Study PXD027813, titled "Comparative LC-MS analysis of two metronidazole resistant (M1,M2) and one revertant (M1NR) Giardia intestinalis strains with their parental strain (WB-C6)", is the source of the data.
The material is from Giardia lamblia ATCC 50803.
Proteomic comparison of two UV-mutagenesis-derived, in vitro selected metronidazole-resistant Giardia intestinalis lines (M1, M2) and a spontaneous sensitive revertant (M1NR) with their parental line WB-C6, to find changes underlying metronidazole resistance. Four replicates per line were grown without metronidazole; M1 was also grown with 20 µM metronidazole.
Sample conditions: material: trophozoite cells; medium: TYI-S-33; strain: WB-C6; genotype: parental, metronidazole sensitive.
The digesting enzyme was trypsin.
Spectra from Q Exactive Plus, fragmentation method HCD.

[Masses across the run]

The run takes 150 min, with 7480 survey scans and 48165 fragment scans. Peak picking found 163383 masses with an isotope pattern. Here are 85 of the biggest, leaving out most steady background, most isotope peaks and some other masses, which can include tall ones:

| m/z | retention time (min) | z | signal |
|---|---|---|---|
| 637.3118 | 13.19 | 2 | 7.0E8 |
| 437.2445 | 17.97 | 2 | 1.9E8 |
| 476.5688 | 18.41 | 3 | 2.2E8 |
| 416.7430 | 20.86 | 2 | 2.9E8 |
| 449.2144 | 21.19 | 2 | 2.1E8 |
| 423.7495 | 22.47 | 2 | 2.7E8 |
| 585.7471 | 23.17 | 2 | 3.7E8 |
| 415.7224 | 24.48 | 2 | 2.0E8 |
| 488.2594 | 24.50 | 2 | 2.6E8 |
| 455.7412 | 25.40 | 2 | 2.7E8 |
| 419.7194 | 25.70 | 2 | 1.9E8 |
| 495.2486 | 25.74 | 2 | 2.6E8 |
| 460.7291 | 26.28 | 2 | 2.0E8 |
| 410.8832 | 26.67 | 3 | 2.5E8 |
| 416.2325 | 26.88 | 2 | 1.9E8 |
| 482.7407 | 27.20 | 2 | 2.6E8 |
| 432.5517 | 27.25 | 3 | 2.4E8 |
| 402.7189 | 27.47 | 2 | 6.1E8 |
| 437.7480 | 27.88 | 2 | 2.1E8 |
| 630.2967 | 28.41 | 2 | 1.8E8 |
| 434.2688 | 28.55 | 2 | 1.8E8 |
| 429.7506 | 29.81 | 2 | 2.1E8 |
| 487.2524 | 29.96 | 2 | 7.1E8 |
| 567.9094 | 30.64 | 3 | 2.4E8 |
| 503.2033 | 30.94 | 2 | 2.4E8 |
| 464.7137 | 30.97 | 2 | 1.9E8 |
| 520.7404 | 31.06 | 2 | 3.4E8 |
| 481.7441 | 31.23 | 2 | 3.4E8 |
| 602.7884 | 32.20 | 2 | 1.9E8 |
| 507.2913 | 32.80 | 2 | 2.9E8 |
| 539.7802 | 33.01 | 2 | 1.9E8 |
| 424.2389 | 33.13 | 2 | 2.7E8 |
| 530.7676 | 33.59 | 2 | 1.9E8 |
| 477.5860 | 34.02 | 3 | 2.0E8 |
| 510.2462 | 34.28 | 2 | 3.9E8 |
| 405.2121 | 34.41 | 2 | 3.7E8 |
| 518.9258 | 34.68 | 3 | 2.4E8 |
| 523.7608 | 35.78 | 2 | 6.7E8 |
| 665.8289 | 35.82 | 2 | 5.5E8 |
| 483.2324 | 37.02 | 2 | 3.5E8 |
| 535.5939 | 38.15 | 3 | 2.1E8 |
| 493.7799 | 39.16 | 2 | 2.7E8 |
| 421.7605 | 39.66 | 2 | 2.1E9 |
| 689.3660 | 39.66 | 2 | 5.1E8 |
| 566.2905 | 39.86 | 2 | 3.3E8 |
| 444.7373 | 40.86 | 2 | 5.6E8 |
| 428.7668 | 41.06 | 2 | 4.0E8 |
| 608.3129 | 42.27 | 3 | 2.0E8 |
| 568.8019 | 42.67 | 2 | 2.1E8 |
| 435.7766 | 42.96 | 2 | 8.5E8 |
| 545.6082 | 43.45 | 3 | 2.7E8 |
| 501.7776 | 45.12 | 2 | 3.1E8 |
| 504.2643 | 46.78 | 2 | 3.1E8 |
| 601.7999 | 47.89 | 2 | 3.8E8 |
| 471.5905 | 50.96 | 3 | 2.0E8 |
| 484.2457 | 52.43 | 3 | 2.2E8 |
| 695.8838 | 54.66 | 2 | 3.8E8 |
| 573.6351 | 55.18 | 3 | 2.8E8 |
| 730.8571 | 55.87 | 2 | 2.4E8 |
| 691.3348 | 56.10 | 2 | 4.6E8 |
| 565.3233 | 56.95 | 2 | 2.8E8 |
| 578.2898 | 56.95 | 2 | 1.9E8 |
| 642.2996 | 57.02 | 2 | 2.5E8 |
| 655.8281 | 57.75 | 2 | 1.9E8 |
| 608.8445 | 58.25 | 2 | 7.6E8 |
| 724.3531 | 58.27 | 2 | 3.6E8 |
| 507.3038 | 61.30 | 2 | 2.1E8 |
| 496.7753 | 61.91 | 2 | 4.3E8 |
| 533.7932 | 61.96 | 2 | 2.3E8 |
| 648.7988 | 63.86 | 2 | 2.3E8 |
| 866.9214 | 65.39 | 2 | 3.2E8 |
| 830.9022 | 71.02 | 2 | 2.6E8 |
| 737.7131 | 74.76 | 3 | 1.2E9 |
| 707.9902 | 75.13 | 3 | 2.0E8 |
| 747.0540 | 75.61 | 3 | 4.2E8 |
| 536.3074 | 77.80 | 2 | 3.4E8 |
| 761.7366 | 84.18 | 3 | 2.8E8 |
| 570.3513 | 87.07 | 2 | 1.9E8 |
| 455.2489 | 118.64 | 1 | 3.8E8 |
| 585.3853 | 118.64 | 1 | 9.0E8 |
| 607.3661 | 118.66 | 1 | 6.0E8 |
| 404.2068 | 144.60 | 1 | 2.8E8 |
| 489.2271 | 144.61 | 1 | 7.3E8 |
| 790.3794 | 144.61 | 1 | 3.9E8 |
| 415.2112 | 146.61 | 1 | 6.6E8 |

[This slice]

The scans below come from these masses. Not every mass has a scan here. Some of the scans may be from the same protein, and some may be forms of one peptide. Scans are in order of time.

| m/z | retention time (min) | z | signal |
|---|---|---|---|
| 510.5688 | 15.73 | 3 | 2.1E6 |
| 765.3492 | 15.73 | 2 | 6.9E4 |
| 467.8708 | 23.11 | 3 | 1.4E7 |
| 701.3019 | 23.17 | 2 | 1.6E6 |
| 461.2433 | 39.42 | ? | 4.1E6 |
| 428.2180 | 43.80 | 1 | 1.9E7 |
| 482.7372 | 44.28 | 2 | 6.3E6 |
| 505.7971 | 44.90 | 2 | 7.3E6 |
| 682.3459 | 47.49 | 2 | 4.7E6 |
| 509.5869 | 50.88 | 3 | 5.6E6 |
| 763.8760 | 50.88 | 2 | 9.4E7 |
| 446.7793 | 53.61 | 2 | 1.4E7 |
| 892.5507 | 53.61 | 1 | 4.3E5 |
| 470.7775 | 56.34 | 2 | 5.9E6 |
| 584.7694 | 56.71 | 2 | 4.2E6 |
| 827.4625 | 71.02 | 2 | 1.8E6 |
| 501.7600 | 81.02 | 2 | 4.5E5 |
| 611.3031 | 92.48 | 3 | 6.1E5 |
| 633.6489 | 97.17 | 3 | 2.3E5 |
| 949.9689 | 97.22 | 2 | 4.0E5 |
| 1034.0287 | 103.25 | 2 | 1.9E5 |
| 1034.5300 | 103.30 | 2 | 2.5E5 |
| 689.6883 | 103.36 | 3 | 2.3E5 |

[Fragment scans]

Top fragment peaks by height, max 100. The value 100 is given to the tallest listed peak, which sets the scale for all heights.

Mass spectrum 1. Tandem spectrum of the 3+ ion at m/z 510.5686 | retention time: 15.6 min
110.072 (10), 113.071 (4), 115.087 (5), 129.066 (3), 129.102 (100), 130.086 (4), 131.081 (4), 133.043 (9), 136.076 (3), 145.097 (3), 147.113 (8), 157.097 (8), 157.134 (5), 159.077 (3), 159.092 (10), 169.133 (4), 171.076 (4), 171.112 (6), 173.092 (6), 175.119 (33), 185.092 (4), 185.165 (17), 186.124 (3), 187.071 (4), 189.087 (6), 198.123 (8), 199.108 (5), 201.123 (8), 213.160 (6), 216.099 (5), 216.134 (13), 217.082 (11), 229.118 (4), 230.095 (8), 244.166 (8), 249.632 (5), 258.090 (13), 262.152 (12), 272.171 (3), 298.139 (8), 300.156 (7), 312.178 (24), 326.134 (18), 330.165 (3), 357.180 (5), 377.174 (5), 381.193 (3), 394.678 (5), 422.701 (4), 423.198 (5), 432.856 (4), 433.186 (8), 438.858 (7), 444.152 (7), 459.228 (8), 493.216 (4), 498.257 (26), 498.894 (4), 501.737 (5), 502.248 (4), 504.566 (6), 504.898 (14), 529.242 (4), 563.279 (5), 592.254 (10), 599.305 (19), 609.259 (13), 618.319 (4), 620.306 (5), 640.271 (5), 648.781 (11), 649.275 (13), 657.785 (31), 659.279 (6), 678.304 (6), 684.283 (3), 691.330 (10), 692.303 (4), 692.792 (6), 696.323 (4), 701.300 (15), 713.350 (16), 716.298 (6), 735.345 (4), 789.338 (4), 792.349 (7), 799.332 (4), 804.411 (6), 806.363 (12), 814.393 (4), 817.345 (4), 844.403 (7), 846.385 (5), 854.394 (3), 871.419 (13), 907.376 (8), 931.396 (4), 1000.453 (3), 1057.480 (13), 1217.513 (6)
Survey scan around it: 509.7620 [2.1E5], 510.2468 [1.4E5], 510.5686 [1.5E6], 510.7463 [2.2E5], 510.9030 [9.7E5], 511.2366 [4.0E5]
Possible peptides:
1) KSPC(+57.02)GEGTNTWHR (prob. 0.99)
Annotation: 110.072 = imm. H, 131.081 = int. GT-CO, 133.043 = imm. C(cam), 157.097 = b3++, 159.077 = int. GT, 159.092 = imm. W, 175.119 = y1, 185.092 = int. SP, 187.071 = int. GE, 198.123 = b2-H2O, 199.108 = b2-NH3, 216.099 = int. TN, 216.134 = b2, 230.095 = int. PC(+57.02)-CO, 249.632 = y3++, 258.090 = int. PC(+57.02), 300.156 = y4++, 312.178 = y2, 357.180 = y5++, 438.858 = y11+++, 444.152 = int. PC(+57.02)GE, 498.257 = y3, 504.566 = prec-H2O+++, 504.898 = prec-NH3+++, 529.242 = y9++, 599.305 = y4, 609.259 = y10++, 648.781 = y11-H2O++, 649.275 = y11-NH3++, 657.785 = y11++, 659.279 = b6, 692.303 = y12-H2O++, 692.792 = y12-NH3++, 696.323 = y5-NH3, 701.300 = y12++, 713.350 = y5, 716.298 = b7, 799.332 = b8-H2O, 814.393 = y6, 817.345 = b8, 854.394 = y7-NH3, 871.419 = y7, 931.396 = b9, 1000.453 = y8, 1057.480 = y9, 1217.513 = y10

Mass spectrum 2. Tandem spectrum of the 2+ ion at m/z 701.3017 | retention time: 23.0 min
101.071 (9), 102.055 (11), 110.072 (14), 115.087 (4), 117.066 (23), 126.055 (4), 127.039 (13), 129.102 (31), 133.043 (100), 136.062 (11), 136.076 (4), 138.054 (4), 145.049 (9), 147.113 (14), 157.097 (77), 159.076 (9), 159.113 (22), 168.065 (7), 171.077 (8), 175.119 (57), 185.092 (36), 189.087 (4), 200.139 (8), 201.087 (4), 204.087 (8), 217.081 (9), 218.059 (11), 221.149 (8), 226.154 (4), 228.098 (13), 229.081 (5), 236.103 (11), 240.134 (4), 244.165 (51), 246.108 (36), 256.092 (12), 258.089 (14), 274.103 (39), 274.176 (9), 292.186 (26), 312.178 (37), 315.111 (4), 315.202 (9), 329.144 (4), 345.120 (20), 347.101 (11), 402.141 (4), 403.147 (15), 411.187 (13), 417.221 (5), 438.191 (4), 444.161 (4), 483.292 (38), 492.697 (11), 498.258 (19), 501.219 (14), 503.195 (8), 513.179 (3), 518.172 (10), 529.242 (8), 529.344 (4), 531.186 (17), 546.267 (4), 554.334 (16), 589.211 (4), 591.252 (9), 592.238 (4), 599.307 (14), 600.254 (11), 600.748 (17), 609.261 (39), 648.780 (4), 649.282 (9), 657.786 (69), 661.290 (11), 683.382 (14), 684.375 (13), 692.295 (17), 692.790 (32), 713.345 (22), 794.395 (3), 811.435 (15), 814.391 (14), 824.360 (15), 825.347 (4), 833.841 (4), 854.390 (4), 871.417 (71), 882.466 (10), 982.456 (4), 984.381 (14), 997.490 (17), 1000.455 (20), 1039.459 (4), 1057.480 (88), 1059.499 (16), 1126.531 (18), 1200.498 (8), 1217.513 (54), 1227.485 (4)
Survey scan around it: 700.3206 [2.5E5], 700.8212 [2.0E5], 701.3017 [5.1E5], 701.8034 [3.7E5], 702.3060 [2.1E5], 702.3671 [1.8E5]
Relative to scan 1, this peptide measures about 128.10 Da lighter. Recurring here: that scan's y6, y7, y8, y9, y9++, y10, y10++ and y11++. Shifted by that mass: scan 1's b6 to 531.186 (b5 here).
Possible peptides:
1) SPC(+57.02)GEGTNTWHR (prob. 0.99)
Annotation: 102.055 = imm. E, 110.072 = imm. H, 133.043 = imm. C(cam), 157.097 = a2, 159.076 = int. GT, 175.119 = y1, 185.092 = b2, 218.059 = int. C(+57.02)G, 258.089 = int. PC(+57.02), 312.178 = y2, 315.111 = int. PC(+57.02)G, 345.120 = b3, 347.101 = int. C(+57.02)GE, 402.141 = b4, 498.258 = y3, 503.195 = a5, 513.179 = b5-H2O, 529.242 = y9++, 531.186 = b5, 599.307 = y4, 600.254 = y10-H2O++, 600.748 = y10-NH3++, 609.261 = y10++, 648.780 = y11-H2O++, 657.786 = y11++, 692.295 = prec-H2O++, 692.790 = prec-NH3++, 713.345 = y5, 814.391 = y6, 854.390 = y7-NH3, 871.417 = y7, 982.456 = y8-H2O, 1000.455 = y8, 1039.459 = y9-H2O, 1057.480 = y9, 1217.513 = y10, 1227.485 = b11

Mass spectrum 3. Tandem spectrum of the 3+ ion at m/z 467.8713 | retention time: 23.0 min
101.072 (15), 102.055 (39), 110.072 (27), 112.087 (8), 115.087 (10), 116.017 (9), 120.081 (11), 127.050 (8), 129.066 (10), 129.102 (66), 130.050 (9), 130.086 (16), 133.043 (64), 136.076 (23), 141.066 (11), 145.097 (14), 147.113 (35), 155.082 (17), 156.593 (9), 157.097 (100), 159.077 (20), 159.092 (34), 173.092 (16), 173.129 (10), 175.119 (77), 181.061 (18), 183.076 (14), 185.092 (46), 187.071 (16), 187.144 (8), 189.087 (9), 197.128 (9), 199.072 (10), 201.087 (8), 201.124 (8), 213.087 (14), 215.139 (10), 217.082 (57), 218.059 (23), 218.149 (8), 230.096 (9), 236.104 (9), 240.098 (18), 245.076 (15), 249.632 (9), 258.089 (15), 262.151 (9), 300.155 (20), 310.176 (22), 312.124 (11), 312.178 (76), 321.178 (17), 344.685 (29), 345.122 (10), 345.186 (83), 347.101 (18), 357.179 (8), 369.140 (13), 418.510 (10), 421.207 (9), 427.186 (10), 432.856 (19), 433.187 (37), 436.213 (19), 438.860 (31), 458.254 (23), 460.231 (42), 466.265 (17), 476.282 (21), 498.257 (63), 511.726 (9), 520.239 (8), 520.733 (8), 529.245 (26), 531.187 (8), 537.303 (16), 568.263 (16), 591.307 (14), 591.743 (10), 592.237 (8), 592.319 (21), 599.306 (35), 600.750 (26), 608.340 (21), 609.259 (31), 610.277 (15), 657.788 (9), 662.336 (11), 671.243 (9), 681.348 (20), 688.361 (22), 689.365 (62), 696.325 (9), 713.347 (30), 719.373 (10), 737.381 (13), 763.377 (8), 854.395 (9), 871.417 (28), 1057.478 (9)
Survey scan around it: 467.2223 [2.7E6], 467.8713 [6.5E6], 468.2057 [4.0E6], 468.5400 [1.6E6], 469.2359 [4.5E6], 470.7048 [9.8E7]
Same neutral mass as scan 2, in a different charge state and at about the same time. Shared peaks include that scan's y3, y4, y5, y7, y9, y9++, y10++ and y11++.
Possible peptides:
1) SPC(+57.02)GEGTNTWHR (prob. 0.99)
Annotation: 102.055 = imm. E, 110.072 = imm. H, 112.087 = imm. R-NH3, 133.043 = imm. C(cam), 156.593 = y2++, 157.097 = a2, 159.092 = imm. W, 175.119 = y1, 185.092 = b2, 249.632 = y3++, 300.155 = y4++, 312.178 = y2, 345.122 = b3, 347.101 = int. C(+57.02)GE, 357.179 = y5++, 436.213 = y7++, 438.860 = y11+++, 498.257 = y3, 520.239 = y9-H2O++, 520.733 = y9-NH3++, 529.245 = y9++, 531.187 = b5, 599.306 = y4, 600.750 = y10-NH3++, 609.259 = y10++, 657.788 = y11++, 671.243 = b7-H2O, 696.325 = y5-NH3, 713.347 = y5, 854.395 = y7-NH3, 871.417 = y7, 1057.478 = y9

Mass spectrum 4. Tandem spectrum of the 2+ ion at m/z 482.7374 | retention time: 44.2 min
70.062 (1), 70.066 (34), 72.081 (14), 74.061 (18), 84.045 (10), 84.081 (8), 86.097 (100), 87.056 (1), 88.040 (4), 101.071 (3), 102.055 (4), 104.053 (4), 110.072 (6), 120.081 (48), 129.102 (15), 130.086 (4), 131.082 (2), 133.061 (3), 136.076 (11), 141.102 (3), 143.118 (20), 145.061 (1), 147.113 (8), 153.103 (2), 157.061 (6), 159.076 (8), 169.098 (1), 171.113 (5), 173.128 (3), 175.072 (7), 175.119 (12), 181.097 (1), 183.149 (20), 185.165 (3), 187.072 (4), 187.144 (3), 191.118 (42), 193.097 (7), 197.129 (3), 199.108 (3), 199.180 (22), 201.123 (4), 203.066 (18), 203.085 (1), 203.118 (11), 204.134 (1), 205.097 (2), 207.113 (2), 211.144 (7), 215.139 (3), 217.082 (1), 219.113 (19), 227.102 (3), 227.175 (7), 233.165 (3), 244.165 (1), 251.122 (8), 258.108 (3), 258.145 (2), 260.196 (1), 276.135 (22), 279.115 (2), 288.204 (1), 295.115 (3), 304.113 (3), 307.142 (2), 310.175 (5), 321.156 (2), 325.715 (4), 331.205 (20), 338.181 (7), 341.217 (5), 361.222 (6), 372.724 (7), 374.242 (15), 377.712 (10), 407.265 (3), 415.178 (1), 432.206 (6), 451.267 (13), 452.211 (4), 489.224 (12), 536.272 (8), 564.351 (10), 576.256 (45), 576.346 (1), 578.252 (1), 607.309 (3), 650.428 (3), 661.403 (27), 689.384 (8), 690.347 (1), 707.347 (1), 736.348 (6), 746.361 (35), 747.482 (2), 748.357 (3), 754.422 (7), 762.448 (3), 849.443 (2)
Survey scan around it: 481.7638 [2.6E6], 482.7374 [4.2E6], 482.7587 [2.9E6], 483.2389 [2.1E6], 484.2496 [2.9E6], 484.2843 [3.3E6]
Possible peptides:
1) AFGISGPC(+57.02)R (prob. 0.99)
Annotation: 70.066 = imm. P, 86.097 = imm. L/I, 120.081 = imm. F, 143.118 = int. GI-CO, 145.061 = int. SG, 171.113 = int. GI, 173.128 = int. IS-CO, 175.119 = y1, 191.118 = a2, 201.123 = int. IS, 205.097 = int. FG, 219.113 = b2, 258.145 = int. GIS, 276.135 = b3, 415.178 = y3-NH3, 432.206 = y3, 489.224 = y4, 576.256 = y5, 746.361 = y7

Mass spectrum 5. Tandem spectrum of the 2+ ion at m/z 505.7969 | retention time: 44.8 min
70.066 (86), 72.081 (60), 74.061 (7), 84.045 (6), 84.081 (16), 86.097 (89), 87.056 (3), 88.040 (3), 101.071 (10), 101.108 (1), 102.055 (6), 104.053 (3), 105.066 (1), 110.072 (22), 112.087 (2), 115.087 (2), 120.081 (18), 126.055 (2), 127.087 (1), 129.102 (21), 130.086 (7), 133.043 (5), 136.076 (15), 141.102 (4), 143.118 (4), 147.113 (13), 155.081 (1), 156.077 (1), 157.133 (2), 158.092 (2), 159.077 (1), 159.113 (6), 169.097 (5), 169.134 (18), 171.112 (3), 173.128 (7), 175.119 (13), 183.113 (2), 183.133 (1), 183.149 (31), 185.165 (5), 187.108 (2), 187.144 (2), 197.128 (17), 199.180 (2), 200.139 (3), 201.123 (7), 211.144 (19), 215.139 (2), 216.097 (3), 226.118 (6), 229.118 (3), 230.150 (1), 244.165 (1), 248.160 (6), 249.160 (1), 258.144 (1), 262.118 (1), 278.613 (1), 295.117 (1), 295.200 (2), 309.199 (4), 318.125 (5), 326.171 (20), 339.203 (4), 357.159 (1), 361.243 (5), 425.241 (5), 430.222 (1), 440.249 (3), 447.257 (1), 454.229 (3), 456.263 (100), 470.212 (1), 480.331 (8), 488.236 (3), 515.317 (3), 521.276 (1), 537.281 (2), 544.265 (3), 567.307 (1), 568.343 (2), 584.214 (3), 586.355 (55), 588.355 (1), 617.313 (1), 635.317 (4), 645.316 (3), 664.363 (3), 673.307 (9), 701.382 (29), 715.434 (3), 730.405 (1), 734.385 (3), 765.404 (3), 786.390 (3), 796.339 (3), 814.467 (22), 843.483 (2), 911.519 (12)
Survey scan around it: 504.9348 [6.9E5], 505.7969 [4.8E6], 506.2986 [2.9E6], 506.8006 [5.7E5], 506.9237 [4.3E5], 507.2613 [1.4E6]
Possible peptides:
1) VPLDPQLTK (prob. 0.99)
Annotation: 70.066 = imm. P, 72.081 = imm. V, 74.061 = imm. T, 84.045 = imm. Q-NH3, 84.081 = imm. K-NH3, 86.097 = imm. L/I, 88.040 = imm. D, 101.071 = imm. Q, 101.108 = imm. K, 129.102 = y1-H2O, 130.086 = y1-NH3, 147.113 = y1, 169.134 = a2, 183.149 = int. PL-CO, 187.144 = int. LT-CO, 197.128 = b2, 201.123 = int. LD-CO, 211.144 = int. PL, 215.139 = int. LT, 226.118 = int. PQ, 229.118 = int. LD, 230.150 = y2-H2O, 248.160 = y2, 326.171 = int. PLD, 339.203 = int. PQL, 361.243 = y3, 425.241 = b4, 440.249 = int. PQLT, 447.257 = y8-H2O++, 454.229 = int. LDPQ, 456.263 = y8++, 568.343 = y5-H2O, 586.355 = y5, 664.363 = int. PLDPQL, 701.382 = y6, 814.467 = y7, 911.519 = y8

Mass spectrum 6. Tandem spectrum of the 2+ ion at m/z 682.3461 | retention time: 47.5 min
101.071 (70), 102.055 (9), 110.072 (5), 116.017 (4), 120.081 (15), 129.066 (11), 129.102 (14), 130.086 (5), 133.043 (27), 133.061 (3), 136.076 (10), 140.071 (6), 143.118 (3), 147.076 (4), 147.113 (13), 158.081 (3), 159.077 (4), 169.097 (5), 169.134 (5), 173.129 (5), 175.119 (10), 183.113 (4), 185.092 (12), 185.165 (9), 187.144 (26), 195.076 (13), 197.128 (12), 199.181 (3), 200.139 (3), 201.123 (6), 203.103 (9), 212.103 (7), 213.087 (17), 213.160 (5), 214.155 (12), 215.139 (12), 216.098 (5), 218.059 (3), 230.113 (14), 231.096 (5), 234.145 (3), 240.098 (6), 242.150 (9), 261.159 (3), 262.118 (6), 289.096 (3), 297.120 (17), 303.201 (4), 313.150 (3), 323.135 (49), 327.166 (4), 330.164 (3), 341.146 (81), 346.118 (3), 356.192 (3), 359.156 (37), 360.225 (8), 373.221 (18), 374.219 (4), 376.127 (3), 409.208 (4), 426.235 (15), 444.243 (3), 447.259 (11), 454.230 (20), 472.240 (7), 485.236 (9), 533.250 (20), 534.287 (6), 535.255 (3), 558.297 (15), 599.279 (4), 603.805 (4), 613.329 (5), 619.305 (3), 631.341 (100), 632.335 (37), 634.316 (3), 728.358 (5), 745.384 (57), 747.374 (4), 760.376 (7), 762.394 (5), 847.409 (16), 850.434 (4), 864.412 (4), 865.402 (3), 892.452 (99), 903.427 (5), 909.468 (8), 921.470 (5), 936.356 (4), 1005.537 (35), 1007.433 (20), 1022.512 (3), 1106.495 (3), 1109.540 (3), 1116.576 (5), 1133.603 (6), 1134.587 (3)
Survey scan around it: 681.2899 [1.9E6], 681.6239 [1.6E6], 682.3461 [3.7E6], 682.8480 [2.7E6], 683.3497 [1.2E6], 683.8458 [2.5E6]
Possible peptides:
1) ETQIFNPSSGGVK (prob. 0.99)
Annotation: 101.071 = imm. Q, 102.055 = a1, 120.081 = imm. F, 129.102 = y1-H2O, 130.086 = y1-NH3, 147.113 = y1, 185.092 = int. PS, 203.103 = a2, 212.103 = int. NP, 213.087 = b2-H2O, 214.155 = int. QI-CO, 230.113 = int. TQ, 231.096 = b2, 242.150 = int. QI, 261.159 = int. IF, 262.118 = int. FN, 303.201 = y3, 341.146 = b3-H2O, 359.156 = b3, 360.225 = y4, 444.243 = a4, 447.259 = y5, 454.230 = b4-H2O, 472.240 = b4, 485.236 = int. PSSGGV, 534.287 = y6, 558.297 = y11-H2O++, 613.329 = y7-H2O, 619.305 = b5, 631.341 = y7, 728.358 = y8-NH3, 745.384 = y8, 892.452 = y9, 1005.537 = y10, 1116.576 = y11-NH3, 1133.603 = y11

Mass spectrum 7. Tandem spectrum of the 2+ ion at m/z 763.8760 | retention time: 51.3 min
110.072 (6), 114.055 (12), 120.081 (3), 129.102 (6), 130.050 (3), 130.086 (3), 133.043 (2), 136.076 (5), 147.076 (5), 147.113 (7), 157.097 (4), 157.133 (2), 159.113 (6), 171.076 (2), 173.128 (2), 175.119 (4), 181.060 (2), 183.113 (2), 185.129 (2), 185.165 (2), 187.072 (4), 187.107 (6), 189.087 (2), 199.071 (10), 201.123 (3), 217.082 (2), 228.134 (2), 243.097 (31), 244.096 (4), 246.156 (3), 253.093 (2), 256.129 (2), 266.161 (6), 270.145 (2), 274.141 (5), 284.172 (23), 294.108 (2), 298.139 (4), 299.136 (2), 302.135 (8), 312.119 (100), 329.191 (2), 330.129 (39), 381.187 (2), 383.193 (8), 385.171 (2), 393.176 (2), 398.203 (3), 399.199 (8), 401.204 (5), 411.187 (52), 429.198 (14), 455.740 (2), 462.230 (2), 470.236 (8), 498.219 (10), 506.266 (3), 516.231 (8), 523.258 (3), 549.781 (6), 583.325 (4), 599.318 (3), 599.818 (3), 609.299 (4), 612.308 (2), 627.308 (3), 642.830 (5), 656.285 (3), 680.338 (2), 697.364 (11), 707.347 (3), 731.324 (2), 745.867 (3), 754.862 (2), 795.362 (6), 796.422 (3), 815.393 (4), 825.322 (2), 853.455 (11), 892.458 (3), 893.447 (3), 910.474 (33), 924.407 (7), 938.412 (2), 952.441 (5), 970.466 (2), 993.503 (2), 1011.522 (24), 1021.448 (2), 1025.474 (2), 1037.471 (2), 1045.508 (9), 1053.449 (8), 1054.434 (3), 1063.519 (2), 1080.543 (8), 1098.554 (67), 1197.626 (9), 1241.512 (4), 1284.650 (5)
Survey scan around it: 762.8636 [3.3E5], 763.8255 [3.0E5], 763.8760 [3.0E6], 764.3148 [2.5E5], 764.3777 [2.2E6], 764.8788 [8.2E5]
Possible peptides:
1) (+42.01)-AESVSTGGVNLADHK (prob. 0.99)
Annotation: 110.072 = imm. H, 114.055 = b1, 129.102 = y1-H2O, 130.086 = y1-NH3, 147.113 = y1, 157.097 = int. GV, 157.133 = int. LA-CO, 159.113 = int. SV-CO, 171.076 = int. ST-H2O, 185.129 = int. LA, 187.072 = int. AD, 187.107 = int. SV, 189.087 = int. ST, 199.071 = int. ES-H2O, 217.082 = int. ES, 228.134 = int. NL, 243.097 = b2, 253.093 = int. DH, 256.129 = int. SVS-H2O, 266.161 = y2-H2O, 274.141 = int. SVS, 284.172 = y2, 302.135 = a3, 312.119 = b3-H2O, 330.129 = b3, 381.187 = y3-H2O, 399.199 = y3, 401.204 = a4, 411.187 = b4-H2O, 429.198 = b4, 455.740 = y9++, 470.236 = y4, 498.219 = b5-H2O, 506.266 = y10++, 516.231 = b5, 549.781 = y11++, 583.325 = y5, 599.318 = y12++, 599.818 = y12++ M+1, 642.830 = y13++, 656.285 = b7-H2O, 680.338 = y6-NH3, 697.364 = y6, 707.347 = y14++, 731.324 = b8, 853.455 = y8, 892.458 = y9-H2O, 893.447 = y9-NH3, 910.474 = y9, 993.503 = y10-H2O, 1011.522 = y10, 1080.543 = y11-H2O, 1098.554 = y11, 1197.626 = y12, 1284.650 = y13

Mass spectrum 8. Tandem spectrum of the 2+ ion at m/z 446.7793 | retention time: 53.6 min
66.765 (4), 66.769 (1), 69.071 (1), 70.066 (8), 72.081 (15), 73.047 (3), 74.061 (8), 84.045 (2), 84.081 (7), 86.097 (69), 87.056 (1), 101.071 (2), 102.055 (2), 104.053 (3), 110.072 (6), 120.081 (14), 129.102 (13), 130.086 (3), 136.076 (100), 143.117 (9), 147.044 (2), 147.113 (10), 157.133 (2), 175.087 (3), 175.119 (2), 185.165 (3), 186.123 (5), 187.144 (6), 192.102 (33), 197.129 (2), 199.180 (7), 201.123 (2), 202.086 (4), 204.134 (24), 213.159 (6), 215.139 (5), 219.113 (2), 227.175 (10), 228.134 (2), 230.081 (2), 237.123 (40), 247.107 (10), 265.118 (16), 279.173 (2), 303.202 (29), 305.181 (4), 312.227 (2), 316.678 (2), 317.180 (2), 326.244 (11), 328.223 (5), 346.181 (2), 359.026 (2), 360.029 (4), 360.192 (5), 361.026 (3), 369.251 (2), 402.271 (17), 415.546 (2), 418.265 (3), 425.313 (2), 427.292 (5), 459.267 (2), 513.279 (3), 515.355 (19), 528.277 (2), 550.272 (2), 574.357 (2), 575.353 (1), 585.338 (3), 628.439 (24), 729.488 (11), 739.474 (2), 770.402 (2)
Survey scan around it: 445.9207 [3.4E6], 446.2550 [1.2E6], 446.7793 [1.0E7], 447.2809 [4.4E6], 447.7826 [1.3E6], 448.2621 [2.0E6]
Possible peptides:
1) YTIIVVGK (prob. 0.99)
Annotation: 72.081 = imm. V, 74.061 = imm. T, 84.081 = imm. K-NH3, 86.097 = imm. L/I, 129.102 = y1-H2O, 130.086 = y1-NH3, 136.076 = imm. Y, 147.113 = y1, 185.165 = int. IV-CO, 186.123 = y2-H2O, 187.144 = int. TI-CO, 197.129 = int. TI-H2O, 199.180 = int. II-CO, 204.134 = y2, 213.159 = int. IV, 215.139 = int. TI, 227.175 = int. II, 237.123 = a2, 247.107 = b2-H2O, 265.118 = b2, 303.202 = y3, 312.227 = int. IVV, 326.244 = int. IIV, 328.223 = int. TII, 360.192 = b3-H2O, 369.251 = int. IVVG, 402.271 = y4, 425.313 = int. IIVV, 427.292 = int. TIIV, 515.355 = y5, 628.439 = y6, 729.488 = y7
Likely co-fragmented peptide: LRNEFTGVLTGK (3+, m/z 445.59): 305.181 = y3, 418.265 = y4, 513.279 = b4, 574.357 = y6

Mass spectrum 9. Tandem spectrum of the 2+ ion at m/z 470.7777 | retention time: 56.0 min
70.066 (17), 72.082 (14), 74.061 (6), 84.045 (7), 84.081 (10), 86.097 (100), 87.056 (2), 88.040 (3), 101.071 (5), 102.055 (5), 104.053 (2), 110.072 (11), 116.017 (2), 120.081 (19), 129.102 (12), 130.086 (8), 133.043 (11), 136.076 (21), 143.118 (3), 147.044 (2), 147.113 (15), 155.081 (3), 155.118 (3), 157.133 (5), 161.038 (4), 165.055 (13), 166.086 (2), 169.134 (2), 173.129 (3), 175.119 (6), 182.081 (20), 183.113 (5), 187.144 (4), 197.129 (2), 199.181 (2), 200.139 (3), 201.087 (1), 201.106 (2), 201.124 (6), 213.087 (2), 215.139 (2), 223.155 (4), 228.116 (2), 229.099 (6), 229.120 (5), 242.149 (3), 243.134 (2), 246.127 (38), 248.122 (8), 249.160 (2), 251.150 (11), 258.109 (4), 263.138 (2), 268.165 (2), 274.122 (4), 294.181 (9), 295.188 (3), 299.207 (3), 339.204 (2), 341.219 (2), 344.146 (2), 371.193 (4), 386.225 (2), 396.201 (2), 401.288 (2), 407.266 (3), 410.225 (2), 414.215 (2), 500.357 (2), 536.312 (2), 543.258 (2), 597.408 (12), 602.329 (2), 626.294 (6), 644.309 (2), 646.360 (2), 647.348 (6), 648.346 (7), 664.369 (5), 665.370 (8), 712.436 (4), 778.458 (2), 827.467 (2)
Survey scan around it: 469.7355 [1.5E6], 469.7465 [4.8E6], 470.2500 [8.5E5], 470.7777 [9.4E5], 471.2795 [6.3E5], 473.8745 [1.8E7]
Possible peptides:
1) LDDPVILR (prob. 0.70)
2) IDDPVILR (prob. 0.30)
Annotation for the leading candidate: 70.066 = imm. P, 72.082 = imm. V, 86.097 = imm. L/I, 88.040 = imm. D, 175.119 = y1, 201.124 = a2, 229.120 = b2, 299.207 = y5++, 344.146 = b3, 401.288 = y3, 500.357 = y4, 597.408 = y5, 712.436 = y6, 827.467 = y7

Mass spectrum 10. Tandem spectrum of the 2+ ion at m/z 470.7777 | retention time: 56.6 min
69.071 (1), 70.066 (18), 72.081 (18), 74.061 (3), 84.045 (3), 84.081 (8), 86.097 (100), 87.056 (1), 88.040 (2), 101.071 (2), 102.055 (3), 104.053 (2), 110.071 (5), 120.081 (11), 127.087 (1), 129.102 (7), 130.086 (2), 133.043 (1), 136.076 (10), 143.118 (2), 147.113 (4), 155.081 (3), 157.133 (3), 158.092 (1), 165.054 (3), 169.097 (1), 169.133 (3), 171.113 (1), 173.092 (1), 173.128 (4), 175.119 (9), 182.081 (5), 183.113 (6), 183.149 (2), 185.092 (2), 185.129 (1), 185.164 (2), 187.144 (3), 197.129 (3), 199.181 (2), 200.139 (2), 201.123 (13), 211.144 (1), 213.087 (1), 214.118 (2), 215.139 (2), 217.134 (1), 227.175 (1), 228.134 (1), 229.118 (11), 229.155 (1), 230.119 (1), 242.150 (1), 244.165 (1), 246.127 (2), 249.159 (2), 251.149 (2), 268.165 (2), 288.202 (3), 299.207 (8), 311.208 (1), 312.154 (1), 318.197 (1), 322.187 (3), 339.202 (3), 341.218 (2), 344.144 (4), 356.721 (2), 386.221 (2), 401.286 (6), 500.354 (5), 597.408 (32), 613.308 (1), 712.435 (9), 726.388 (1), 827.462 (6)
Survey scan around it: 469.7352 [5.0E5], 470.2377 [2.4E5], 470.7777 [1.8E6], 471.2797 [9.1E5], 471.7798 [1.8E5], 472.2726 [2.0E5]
Possible peptides:
1) LDDPVILR (prob. 0.70)
2) IDDPVILR (prob. 0.30)
Annotation for the leading candidate: 70.066 = imm. P, 72.081 = imm. V, 86.097 = imm. L/I, 88.040 = imm. D, 158.092 = y1-NH3, 169.133 = int. PV-CO, 175.119 = y1, 185.092 = int. DP-CO, 197.129 = int. PV, 199.181 = int. IL-CO, 201.123 = a2, 213.087 = int. DP, 227.175 = int. IL, 229.118 = b2, 230.119 = b2 M+1, 288.202 = y2, 299.207 = y5++, 312.154 = int. DPV, 344.144 = b3, 356.721 = y6++, 401.286 = y3, 500.354 = y4, 597.408 = y5, 712.435 = y6, 827.462 = y7

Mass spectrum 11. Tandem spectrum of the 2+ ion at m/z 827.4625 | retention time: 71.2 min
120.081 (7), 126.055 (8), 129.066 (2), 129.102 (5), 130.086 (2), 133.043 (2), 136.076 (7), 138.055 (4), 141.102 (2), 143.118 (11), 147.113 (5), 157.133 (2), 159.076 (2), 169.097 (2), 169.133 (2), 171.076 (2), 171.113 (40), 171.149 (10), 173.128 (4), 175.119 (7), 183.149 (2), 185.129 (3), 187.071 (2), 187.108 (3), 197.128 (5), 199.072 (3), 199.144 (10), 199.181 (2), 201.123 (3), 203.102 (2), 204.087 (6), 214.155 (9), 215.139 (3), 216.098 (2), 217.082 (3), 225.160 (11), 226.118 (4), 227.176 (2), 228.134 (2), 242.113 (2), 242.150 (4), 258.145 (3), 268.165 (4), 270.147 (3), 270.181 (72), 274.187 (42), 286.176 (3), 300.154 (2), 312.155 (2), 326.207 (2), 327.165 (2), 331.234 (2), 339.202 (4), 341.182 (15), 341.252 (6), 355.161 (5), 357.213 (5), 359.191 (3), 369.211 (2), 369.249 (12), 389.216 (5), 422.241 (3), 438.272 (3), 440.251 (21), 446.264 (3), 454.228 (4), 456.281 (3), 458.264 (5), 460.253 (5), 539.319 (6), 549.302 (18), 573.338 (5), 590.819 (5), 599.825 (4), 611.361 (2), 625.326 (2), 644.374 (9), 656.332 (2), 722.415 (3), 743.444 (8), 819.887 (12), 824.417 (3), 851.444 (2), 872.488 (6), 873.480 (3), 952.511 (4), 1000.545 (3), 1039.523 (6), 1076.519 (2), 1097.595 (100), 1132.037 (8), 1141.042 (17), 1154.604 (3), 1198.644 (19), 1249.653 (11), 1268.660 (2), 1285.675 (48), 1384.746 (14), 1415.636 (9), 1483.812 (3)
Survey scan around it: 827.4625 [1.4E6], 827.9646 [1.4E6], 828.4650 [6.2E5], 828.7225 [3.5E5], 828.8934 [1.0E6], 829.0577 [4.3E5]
Possible peptides:
1) AVVVSTPQEVALADVR (prob. 0.99)
Annotation: 143.118 = a2, 157.133 = int. AL-CO, 159.076 = int. AD-CO, 169.097 = int. VS-H2O, 171.113 = b2, 171.149 = int. VV-CO, 175.119 = y1, 185.129 = int. AL, 187.071 = int. AD, 187.108 = int. VS, 199.144 = int. VV, 226.118 = int. PQ, 268.165 = int. VVS-H2O, 270.181 = b3, 274.187 = y2, 286.176 = int. VVS, 300.154 = int. EVA, 327.165 = int. TPQ, 341.252 = a4, 355.161 = int. PQE, 369.249 = b4, 389.216 = y3, 438.272 = b5-H2O, 454.228 = int. PQEV, 456.281 = b5, 460.253 = y4, 539.319 = b6-H2O, 549.302 = y10++, 573.338 = y5, 590.819 = y11-H2O++, 599.825 = y11++, 644.374 = y6, 743.444 = y7, 872.488 = y8, 1000.545 = y9, 1097.595 = y10, 1198.644 = y11, 1268.660 = y12-NH3, 1285.675 = y12, 1384.746 = y13, 1483.812 = y14

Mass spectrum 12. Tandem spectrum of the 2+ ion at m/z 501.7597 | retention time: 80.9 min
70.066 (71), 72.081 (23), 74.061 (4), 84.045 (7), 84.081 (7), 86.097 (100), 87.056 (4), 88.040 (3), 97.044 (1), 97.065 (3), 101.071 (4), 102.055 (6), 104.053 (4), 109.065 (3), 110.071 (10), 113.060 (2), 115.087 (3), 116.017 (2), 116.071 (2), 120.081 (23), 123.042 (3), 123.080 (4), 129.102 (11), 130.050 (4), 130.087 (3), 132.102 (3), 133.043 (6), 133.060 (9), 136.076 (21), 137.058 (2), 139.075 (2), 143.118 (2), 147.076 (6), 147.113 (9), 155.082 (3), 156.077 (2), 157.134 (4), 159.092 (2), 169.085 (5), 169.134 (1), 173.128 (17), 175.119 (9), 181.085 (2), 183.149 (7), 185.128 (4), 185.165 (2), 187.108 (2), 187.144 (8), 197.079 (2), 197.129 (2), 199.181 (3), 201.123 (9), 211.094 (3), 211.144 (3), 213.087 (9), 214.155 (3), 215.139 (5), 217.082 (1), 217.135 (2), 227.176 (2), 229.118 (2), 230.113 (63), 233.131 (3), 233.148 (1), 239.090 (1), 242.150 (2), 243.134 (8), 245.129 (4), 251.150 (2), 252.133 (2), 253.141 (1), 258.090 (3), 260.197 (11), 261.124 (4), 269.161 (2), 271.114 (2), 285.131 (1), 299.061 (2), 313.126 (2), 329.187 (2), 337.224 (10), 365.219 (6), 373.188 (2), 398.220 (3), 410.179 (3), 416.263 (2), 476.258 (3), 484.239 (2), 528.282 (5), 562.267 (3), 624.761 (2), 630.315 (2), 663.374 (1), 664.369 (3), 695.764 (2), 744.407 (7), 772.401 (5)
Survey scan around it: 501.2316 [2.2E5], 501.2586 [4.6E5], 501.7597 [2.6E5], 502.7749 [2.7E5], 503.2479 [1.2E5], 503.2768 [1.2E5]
Possible peptides: none found

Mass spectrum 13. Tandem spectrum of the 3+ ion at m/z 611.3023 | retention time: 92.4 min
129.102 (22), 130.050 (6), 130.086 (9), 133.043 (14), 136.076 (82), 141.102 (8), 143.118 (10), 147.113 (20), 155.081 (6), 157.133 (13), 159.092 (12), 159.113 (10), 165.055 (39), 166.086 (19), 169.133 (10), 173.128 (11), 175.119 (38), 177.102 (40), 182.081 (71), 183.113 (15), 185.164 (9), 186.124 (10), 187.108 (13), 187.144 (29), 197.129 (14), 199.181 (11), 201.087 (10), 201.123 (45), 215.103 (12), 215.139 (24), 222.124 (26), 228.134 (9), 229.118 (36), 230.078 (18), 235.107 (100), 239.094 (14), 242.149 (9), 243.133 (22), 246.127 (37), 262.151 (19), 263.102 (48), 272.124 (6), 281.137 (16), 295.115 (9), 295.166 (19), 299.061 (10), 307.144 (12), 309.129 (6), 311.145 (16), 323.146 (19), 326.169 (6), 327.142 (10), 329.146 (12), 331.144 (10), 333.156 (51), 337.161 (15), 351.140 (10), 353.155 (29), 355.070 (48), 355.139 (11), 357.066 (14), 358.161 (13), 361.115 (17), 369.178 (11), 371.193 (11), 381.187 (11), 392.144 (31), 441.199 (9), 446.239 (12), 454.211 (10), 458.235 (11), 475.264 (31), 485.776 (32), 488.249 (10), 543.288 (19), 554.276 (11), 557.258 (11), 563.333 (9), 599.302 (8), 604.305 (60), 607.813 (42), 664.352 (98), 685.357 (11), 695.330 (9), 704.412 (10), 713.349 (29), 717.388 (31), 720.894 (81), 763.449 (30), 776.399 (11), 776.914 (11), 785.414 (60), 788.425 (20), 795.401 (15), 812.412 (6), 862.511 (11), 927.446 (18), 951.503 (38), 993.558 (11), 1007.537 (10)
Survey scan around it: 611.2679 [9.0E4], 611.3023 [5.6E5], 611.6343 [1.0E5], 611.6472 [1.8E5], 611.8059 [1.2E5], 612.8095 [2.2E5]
Possible peptides:
1) IDLETIDDEALENVSR (prob. 0.90)
Annotation: 175.119 = y1, 201.123 = a2, 229.118 = b2, 262.151 = y2, 458.235 = y4-NH3, 475.264 = y4, 554.276 = b5-H2O, 604.305 = y5, 717.388 = y6, 788.425 = y7

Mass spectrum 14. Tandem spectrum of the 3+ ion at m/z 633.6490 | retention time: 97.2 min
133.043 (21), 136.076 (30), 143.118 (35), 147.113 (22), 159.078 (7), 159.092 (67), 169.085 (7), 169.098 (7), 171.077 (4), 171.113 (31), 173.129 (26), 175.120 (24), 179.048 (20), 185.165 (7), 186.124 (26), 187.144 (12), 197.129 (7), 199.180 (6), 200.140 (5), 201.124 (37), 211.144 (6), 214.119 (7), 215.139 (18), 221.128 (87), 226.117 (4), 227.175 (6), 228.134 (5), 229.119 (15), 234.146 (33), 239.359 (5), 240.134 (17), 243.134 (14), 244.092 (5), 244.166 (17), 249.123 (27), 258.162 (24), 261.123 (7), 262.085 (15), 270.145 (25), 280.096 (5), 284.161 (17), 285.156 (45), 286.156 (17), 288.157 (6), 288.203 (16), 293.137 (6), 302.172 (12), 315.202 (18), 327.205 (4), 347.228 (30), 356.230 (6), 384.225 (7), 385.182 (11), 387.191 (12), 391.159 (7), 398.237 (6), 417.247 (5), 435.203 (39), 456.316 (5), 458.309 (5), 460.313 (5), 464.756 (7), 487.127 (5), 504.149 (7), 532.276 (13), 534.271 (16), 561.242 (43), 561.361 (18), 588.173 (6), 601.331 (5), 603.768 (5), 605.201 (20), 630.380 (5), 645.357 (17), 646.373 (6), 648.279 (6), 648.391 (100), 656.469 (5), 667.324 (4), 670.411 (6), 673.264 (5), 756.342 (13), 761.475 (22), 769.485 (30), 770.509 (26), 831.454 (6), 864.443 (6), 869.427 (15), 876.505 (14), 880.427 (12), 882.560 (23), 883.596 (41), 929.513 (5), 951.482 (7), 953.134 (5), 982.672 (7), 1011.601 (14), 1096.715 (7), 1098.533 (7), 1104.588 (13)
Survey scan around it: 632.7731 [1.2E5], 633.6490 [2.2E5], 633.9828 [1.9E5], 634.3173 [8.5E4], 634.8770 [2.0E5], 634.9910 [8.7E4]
Possible peptides:
1) TFWVTC(+57.02)GGNDISTILSK (prob. 0.99)
Annotation: 133.043 = imm. C(cam), 147.113 = y1, 159.092 = imm. W, 221.128 = a2, 234.146 = y2, 249.123 = b2, 284.161 = int. IST-H2O, 302.172 = int. IST, 347.228 = y3, 435.203 = b3, 460.313 = y4, 534.271 = b4, 561.361 = y5, 630.380 = y6-H2O, 648.391 = y6, 761.475 = y7, 876.505 = y8, 1104.588 = y11
Likely co-fragmented peptide: AVNVINGLLLLK (2+, m/z 633.91): 171.113 = b2, 285.156 = b3, 384.225 = b4, 656.469 = y6, 770.509 = y7, 883.596 = y8, 982.672 = y9, 1096.715 = y10

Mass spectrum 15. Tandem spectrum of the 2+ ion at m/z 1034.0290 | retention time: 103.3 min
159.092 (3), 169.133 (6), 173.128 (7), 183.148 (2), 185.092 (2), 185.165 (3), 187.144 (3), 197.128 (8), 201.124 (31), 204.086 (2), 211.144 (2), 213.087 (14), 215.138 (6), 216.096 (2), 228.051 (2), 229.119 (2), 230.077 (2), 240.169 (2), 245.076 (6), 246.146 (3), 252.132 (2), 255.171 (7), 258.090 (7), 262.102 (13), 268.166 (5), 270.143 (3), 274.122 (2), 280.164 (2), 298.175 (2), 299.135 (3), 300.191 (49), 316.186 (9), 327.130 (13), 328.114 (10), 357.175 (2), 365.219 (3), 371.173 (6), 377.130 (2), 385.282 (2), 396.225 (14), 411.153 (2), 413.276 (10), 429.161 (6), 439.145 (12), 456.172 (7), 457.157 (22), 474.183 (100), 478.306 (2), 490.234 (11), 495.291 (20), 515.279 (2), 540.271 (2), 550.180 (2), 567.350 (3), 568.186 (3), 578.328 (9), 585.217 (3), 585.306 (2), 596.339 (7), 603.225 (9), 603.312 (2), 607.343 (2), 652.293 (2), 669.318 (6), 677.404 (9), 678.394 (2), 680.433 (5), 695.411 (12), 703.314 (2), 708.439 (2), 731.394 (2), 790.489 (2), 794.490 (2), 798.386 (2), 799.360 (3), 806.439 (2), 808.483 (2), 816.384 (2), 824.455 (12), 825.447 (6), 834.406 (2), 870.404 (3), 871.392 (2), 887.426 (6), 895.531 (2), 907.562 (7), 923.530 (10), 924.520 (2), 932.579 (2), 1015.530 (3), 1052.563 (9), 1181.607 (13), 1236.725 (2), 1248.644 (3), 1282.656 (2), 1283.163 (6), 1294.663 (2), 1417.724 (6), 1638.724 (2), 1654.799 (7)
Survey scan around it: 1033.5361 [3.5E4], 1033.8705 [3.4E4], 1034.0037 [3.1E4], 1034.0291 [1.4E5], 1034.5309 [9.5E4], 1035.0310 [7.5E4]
Possible peptides:
1) TVVIPGIQVTVEVEEPDNE (prob. 0.99)
Annotation: 173.128 = a2, 183.148 = int. IP-CO, 185.092 = int. PD-CO, 201.124 = b2, 211.144 = int. IP, 213.087 = int. PD, 229.119 = int. VE, 230.077 = int. DN, 245.076 = y2-NH3, 262.102 = y2, 268.166 = int. IPG, 300.191 = b3, 327.130 = int. PDN, 377.130 = y3, 385.282 = a4, 396.225 = int. PGIQ, 413.276 = b4, 456.172 = y4-H2O, 457.157 = y4-NH3, 474.183 = y4, 495.291 = int. PGIQV, 567.350 = b6, 585.217 = y5-H2O, 596.339 = int. PGIQVT, 603.225 = y5, 680.433 = b7, 790.489 = b8-H2O, 808.483 = b8, 907.562 = b9, 1236.725 = b12, 1654.799 = y15

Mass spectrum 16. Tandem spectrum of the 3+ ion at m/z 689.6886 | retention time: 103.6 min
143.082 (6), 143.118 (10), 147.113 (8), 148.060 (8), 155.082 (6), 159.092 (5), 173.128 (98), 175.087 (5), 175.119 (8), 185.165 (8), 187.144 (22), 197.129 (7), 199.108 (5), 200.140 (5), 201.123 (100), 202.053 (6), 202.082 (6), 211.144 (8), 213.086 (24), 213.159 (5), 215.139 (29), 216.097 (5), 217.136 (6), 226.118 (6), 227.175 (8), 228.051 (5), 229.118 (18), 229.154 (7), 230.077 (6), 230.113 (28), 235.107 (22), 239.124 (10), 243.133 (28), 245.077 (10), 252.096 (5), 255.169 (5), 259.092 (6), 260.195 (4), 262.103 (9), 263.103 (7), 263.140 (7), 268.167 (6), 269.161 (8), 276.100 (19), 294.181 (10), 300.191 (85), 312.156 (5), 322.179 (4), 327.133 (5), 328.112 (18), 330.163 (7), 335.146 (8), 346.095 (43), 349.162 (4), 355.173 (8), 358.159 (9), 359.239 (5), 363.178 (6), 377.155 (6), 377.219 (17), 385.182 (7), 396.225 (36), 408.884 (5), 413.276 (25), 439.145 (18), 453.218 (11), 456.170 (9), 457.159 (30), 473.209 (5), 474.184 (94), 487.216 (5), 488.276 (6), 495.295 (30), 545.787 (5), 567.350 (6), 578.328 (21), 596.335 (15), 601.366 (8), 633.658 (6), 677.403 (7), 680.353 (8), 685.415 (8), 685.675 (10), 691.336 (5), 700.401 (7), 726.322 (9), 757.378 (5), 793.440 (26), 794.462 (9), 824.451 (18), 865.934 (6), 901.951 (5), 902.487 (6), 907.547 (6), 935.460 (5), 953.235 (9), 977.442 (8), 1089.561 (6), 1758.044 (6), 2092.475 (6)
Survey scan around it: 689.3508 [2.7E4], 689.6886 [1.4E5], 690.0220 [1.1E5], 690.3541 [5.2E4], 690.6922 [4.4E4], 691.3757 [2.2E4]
The same neutral mass as scan 15, at another charge and at about the same time. The peaks in common include that scan's b2, b3, b4, b6, y2 and y4.
Possible peptides:
1) TVVIPGIQVTVEVEEPDNE (prob. 0.90)
Annotation: 148.060 = y1, 173.128 = a2, 201.123 = b2, 245.077 = y2-NH3, 262.103 = y2, 268.167 = int. IPG, 300.191 = b3, 312.156 = int. TVE-H2O, 330.163 = int. TVE, 358.159 = int. EVE, 396.225 = int. PGIQ, 413.276 = b4, 456.170 = y4-H2O, 457.159 = y4-NH3, 474.184 = y4, 495.295 = int. PGIQV, 567.350 = b6, 596.335 = int. PGIQVT

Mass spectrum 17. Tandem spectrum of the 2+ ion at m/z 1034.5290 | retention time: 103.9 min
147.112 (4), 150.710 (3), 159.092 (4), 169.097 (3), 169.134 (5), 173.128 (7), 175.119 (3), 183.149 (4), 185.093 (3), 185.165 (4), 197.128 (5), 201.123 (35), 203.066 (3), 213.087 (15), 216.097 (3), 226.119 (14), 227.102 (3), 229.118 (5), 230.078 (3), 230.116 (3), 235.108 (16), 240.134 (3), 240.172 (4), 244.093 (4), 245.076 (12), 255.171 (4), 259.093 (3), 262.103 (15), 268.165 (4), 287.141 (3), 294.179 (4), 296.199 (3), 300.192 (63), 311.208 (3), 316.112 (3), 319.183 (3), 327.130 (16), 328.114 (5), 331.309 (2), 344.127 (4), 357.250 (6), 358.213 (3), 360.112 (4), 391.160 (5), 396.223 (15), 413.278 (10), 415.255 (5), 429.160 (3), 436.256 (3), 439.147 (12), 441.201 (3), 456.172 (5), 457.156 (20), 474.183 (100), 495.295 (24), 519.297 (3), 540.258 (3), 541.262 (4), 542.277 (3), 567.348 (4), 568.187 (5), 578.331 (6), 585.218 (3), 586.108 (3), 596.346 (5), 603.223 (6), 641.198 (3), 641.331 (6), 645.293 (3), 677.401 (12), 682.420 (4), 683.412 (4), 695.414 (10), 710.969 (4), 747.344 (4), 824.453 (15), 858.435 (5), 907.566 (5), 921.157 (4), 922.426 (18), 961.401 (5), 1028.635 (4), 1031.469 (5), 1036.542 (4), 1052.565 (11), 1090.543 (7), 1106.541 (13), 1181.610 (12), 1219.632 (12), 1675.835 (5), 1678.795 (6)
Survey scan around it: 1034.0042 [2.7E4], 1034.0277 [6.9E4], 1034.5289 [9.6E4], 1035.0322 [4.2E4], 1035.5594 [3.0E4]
Possible peptides:
1) TVVIPGIQVTVEVEEPDNE at M+1 (prob. 0.90)
Annotation: 173.128 = a2, 201.123 = b2, 244.093 = y2-H2O, 245.076 = y2-NH3, 262.103 = y2, 268.165 = int. IPG, 300.192 = b3, 327.130 = int. PDN, 396.223 = int. PGIQ, 413.278 = b4, 456.172 = y4-H2O, 457.156 = y4-NH3, 474.183 = y4, 495.295 = int. PGIQV, 567.348 = b6, 585.218 = y5-H2O, 603.223 = y5, 907.566 = b9

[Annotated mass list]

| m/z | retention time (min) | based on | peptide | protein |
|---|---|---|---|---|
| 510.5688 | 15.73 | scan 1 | KSPC(+57.02)GEGTNTWHR | Ribosomal protein S20 (A8B4G0) |
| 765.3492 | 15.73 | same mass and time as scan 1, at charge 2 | KSPC(+57.02)GEGTNTWHR | Ribosomal protein S20 (A8B4G0) |
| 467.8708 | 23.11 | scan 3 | SPC(+57.02)GEGTNTWHR | Ribosomal protein S20 (A8B4G0) |
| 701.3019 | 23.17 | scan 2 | SPC(+57.02)GEGTNTWHR | Ribosomal protein S20 (A8B4G0) |
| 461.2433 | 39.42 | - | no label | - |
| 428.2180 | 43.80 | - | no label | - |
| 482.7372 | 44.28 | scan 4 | AFGISGPC(+57.02)R | Ribosomal protein S20 (A8B4G0) |
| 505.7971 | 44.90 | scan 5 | VPLDPQLTK | Cytosolic Fe-S cluster assembly factor NUBP1 homolog (A0A644F066) |
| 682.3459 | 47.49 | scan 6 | ETQIFNPSSGGVK | Cytosolic Fe-S cluster assembly factor NUBP1 homolog (A0A644F066) |
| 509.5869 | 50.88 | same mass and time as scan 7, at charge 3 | (+42.01)-AESVSTGGVNLADHK | Ribosomal protein S20 (A8B4G0) |
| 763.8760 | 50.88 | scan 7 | (+42.01)-AESVSTGGVNLADHK | Ribosomal protein S20 (A8B4G0) |
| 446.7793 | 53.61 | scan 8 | YTIIVVGK | Ribosomal protein S20 (A8B4G0) |
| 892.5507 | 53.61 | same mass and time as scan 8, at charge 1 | YTIIVVGK | Ribosomal protein S20 (A8B4G0) |
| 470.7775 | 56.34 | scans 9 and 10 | LDDPVILR (I or L uncertain) | Cytosolic Fe-S cluster assembly factor NUBP1 homolog (A0A644F066) |
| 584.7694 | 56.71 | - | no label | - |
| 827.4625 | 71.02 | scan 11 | AVVVSTPQEVALADVR | Cytosolic Fe-S cluster assembly factor NUBP1 homolog (A0A644F066) |
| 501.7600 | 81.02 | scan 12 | no label | - |
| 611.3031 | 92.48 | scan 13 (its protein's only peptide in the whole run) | IDLETIDDEALENVSR | Kinase, NEK (A0A644EZW7) (rests on one peptide) |
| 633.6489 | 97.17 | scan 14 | TFWVTC(+57.02)GGNDISTILSK | Ribosomal protein S20 (A8B4G0) |
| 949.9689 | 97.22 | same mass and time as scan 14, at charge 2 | TFWVTC(+57.02)GGNDISTILSK | Ribosomal protein S20 (A8B4G0) |
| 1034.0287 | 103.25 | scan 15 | TVVIPGIQVTVEVEEPDNE | Ribosomal protein S20 (A8B4G0) |
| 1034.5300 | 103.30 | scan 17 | TVVIPGIQVTVEVEEPDNE at M+1 | Ribosomal protein S20 (A8B4G0) |
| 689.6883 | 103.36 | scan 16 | TVVIPGIQVTVEVEEPDNE | Ribosomal protein S20 (A8B4G0) |

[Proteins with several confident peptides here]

- Scans 1, 2, 3, 4, 7, 8, 14, 15, 16 and 17: 7 peptides of Ribosomal protein S20 (GL50803_006022, A8B4G0). These scans cover residues 2-16, 25-32, 50-58, 70-82 and 91-126 of its 126 residues.
- Scans 5, 6, 9, 10 and 11: 4 peptides of Cytosolic Fe-S cluster assembly factor NUBP1 homolog (GL50803_0010969, A0A644F066). These scans cover residues 129-136, 208-223, 254-266 and 280-288 of its 322 residues.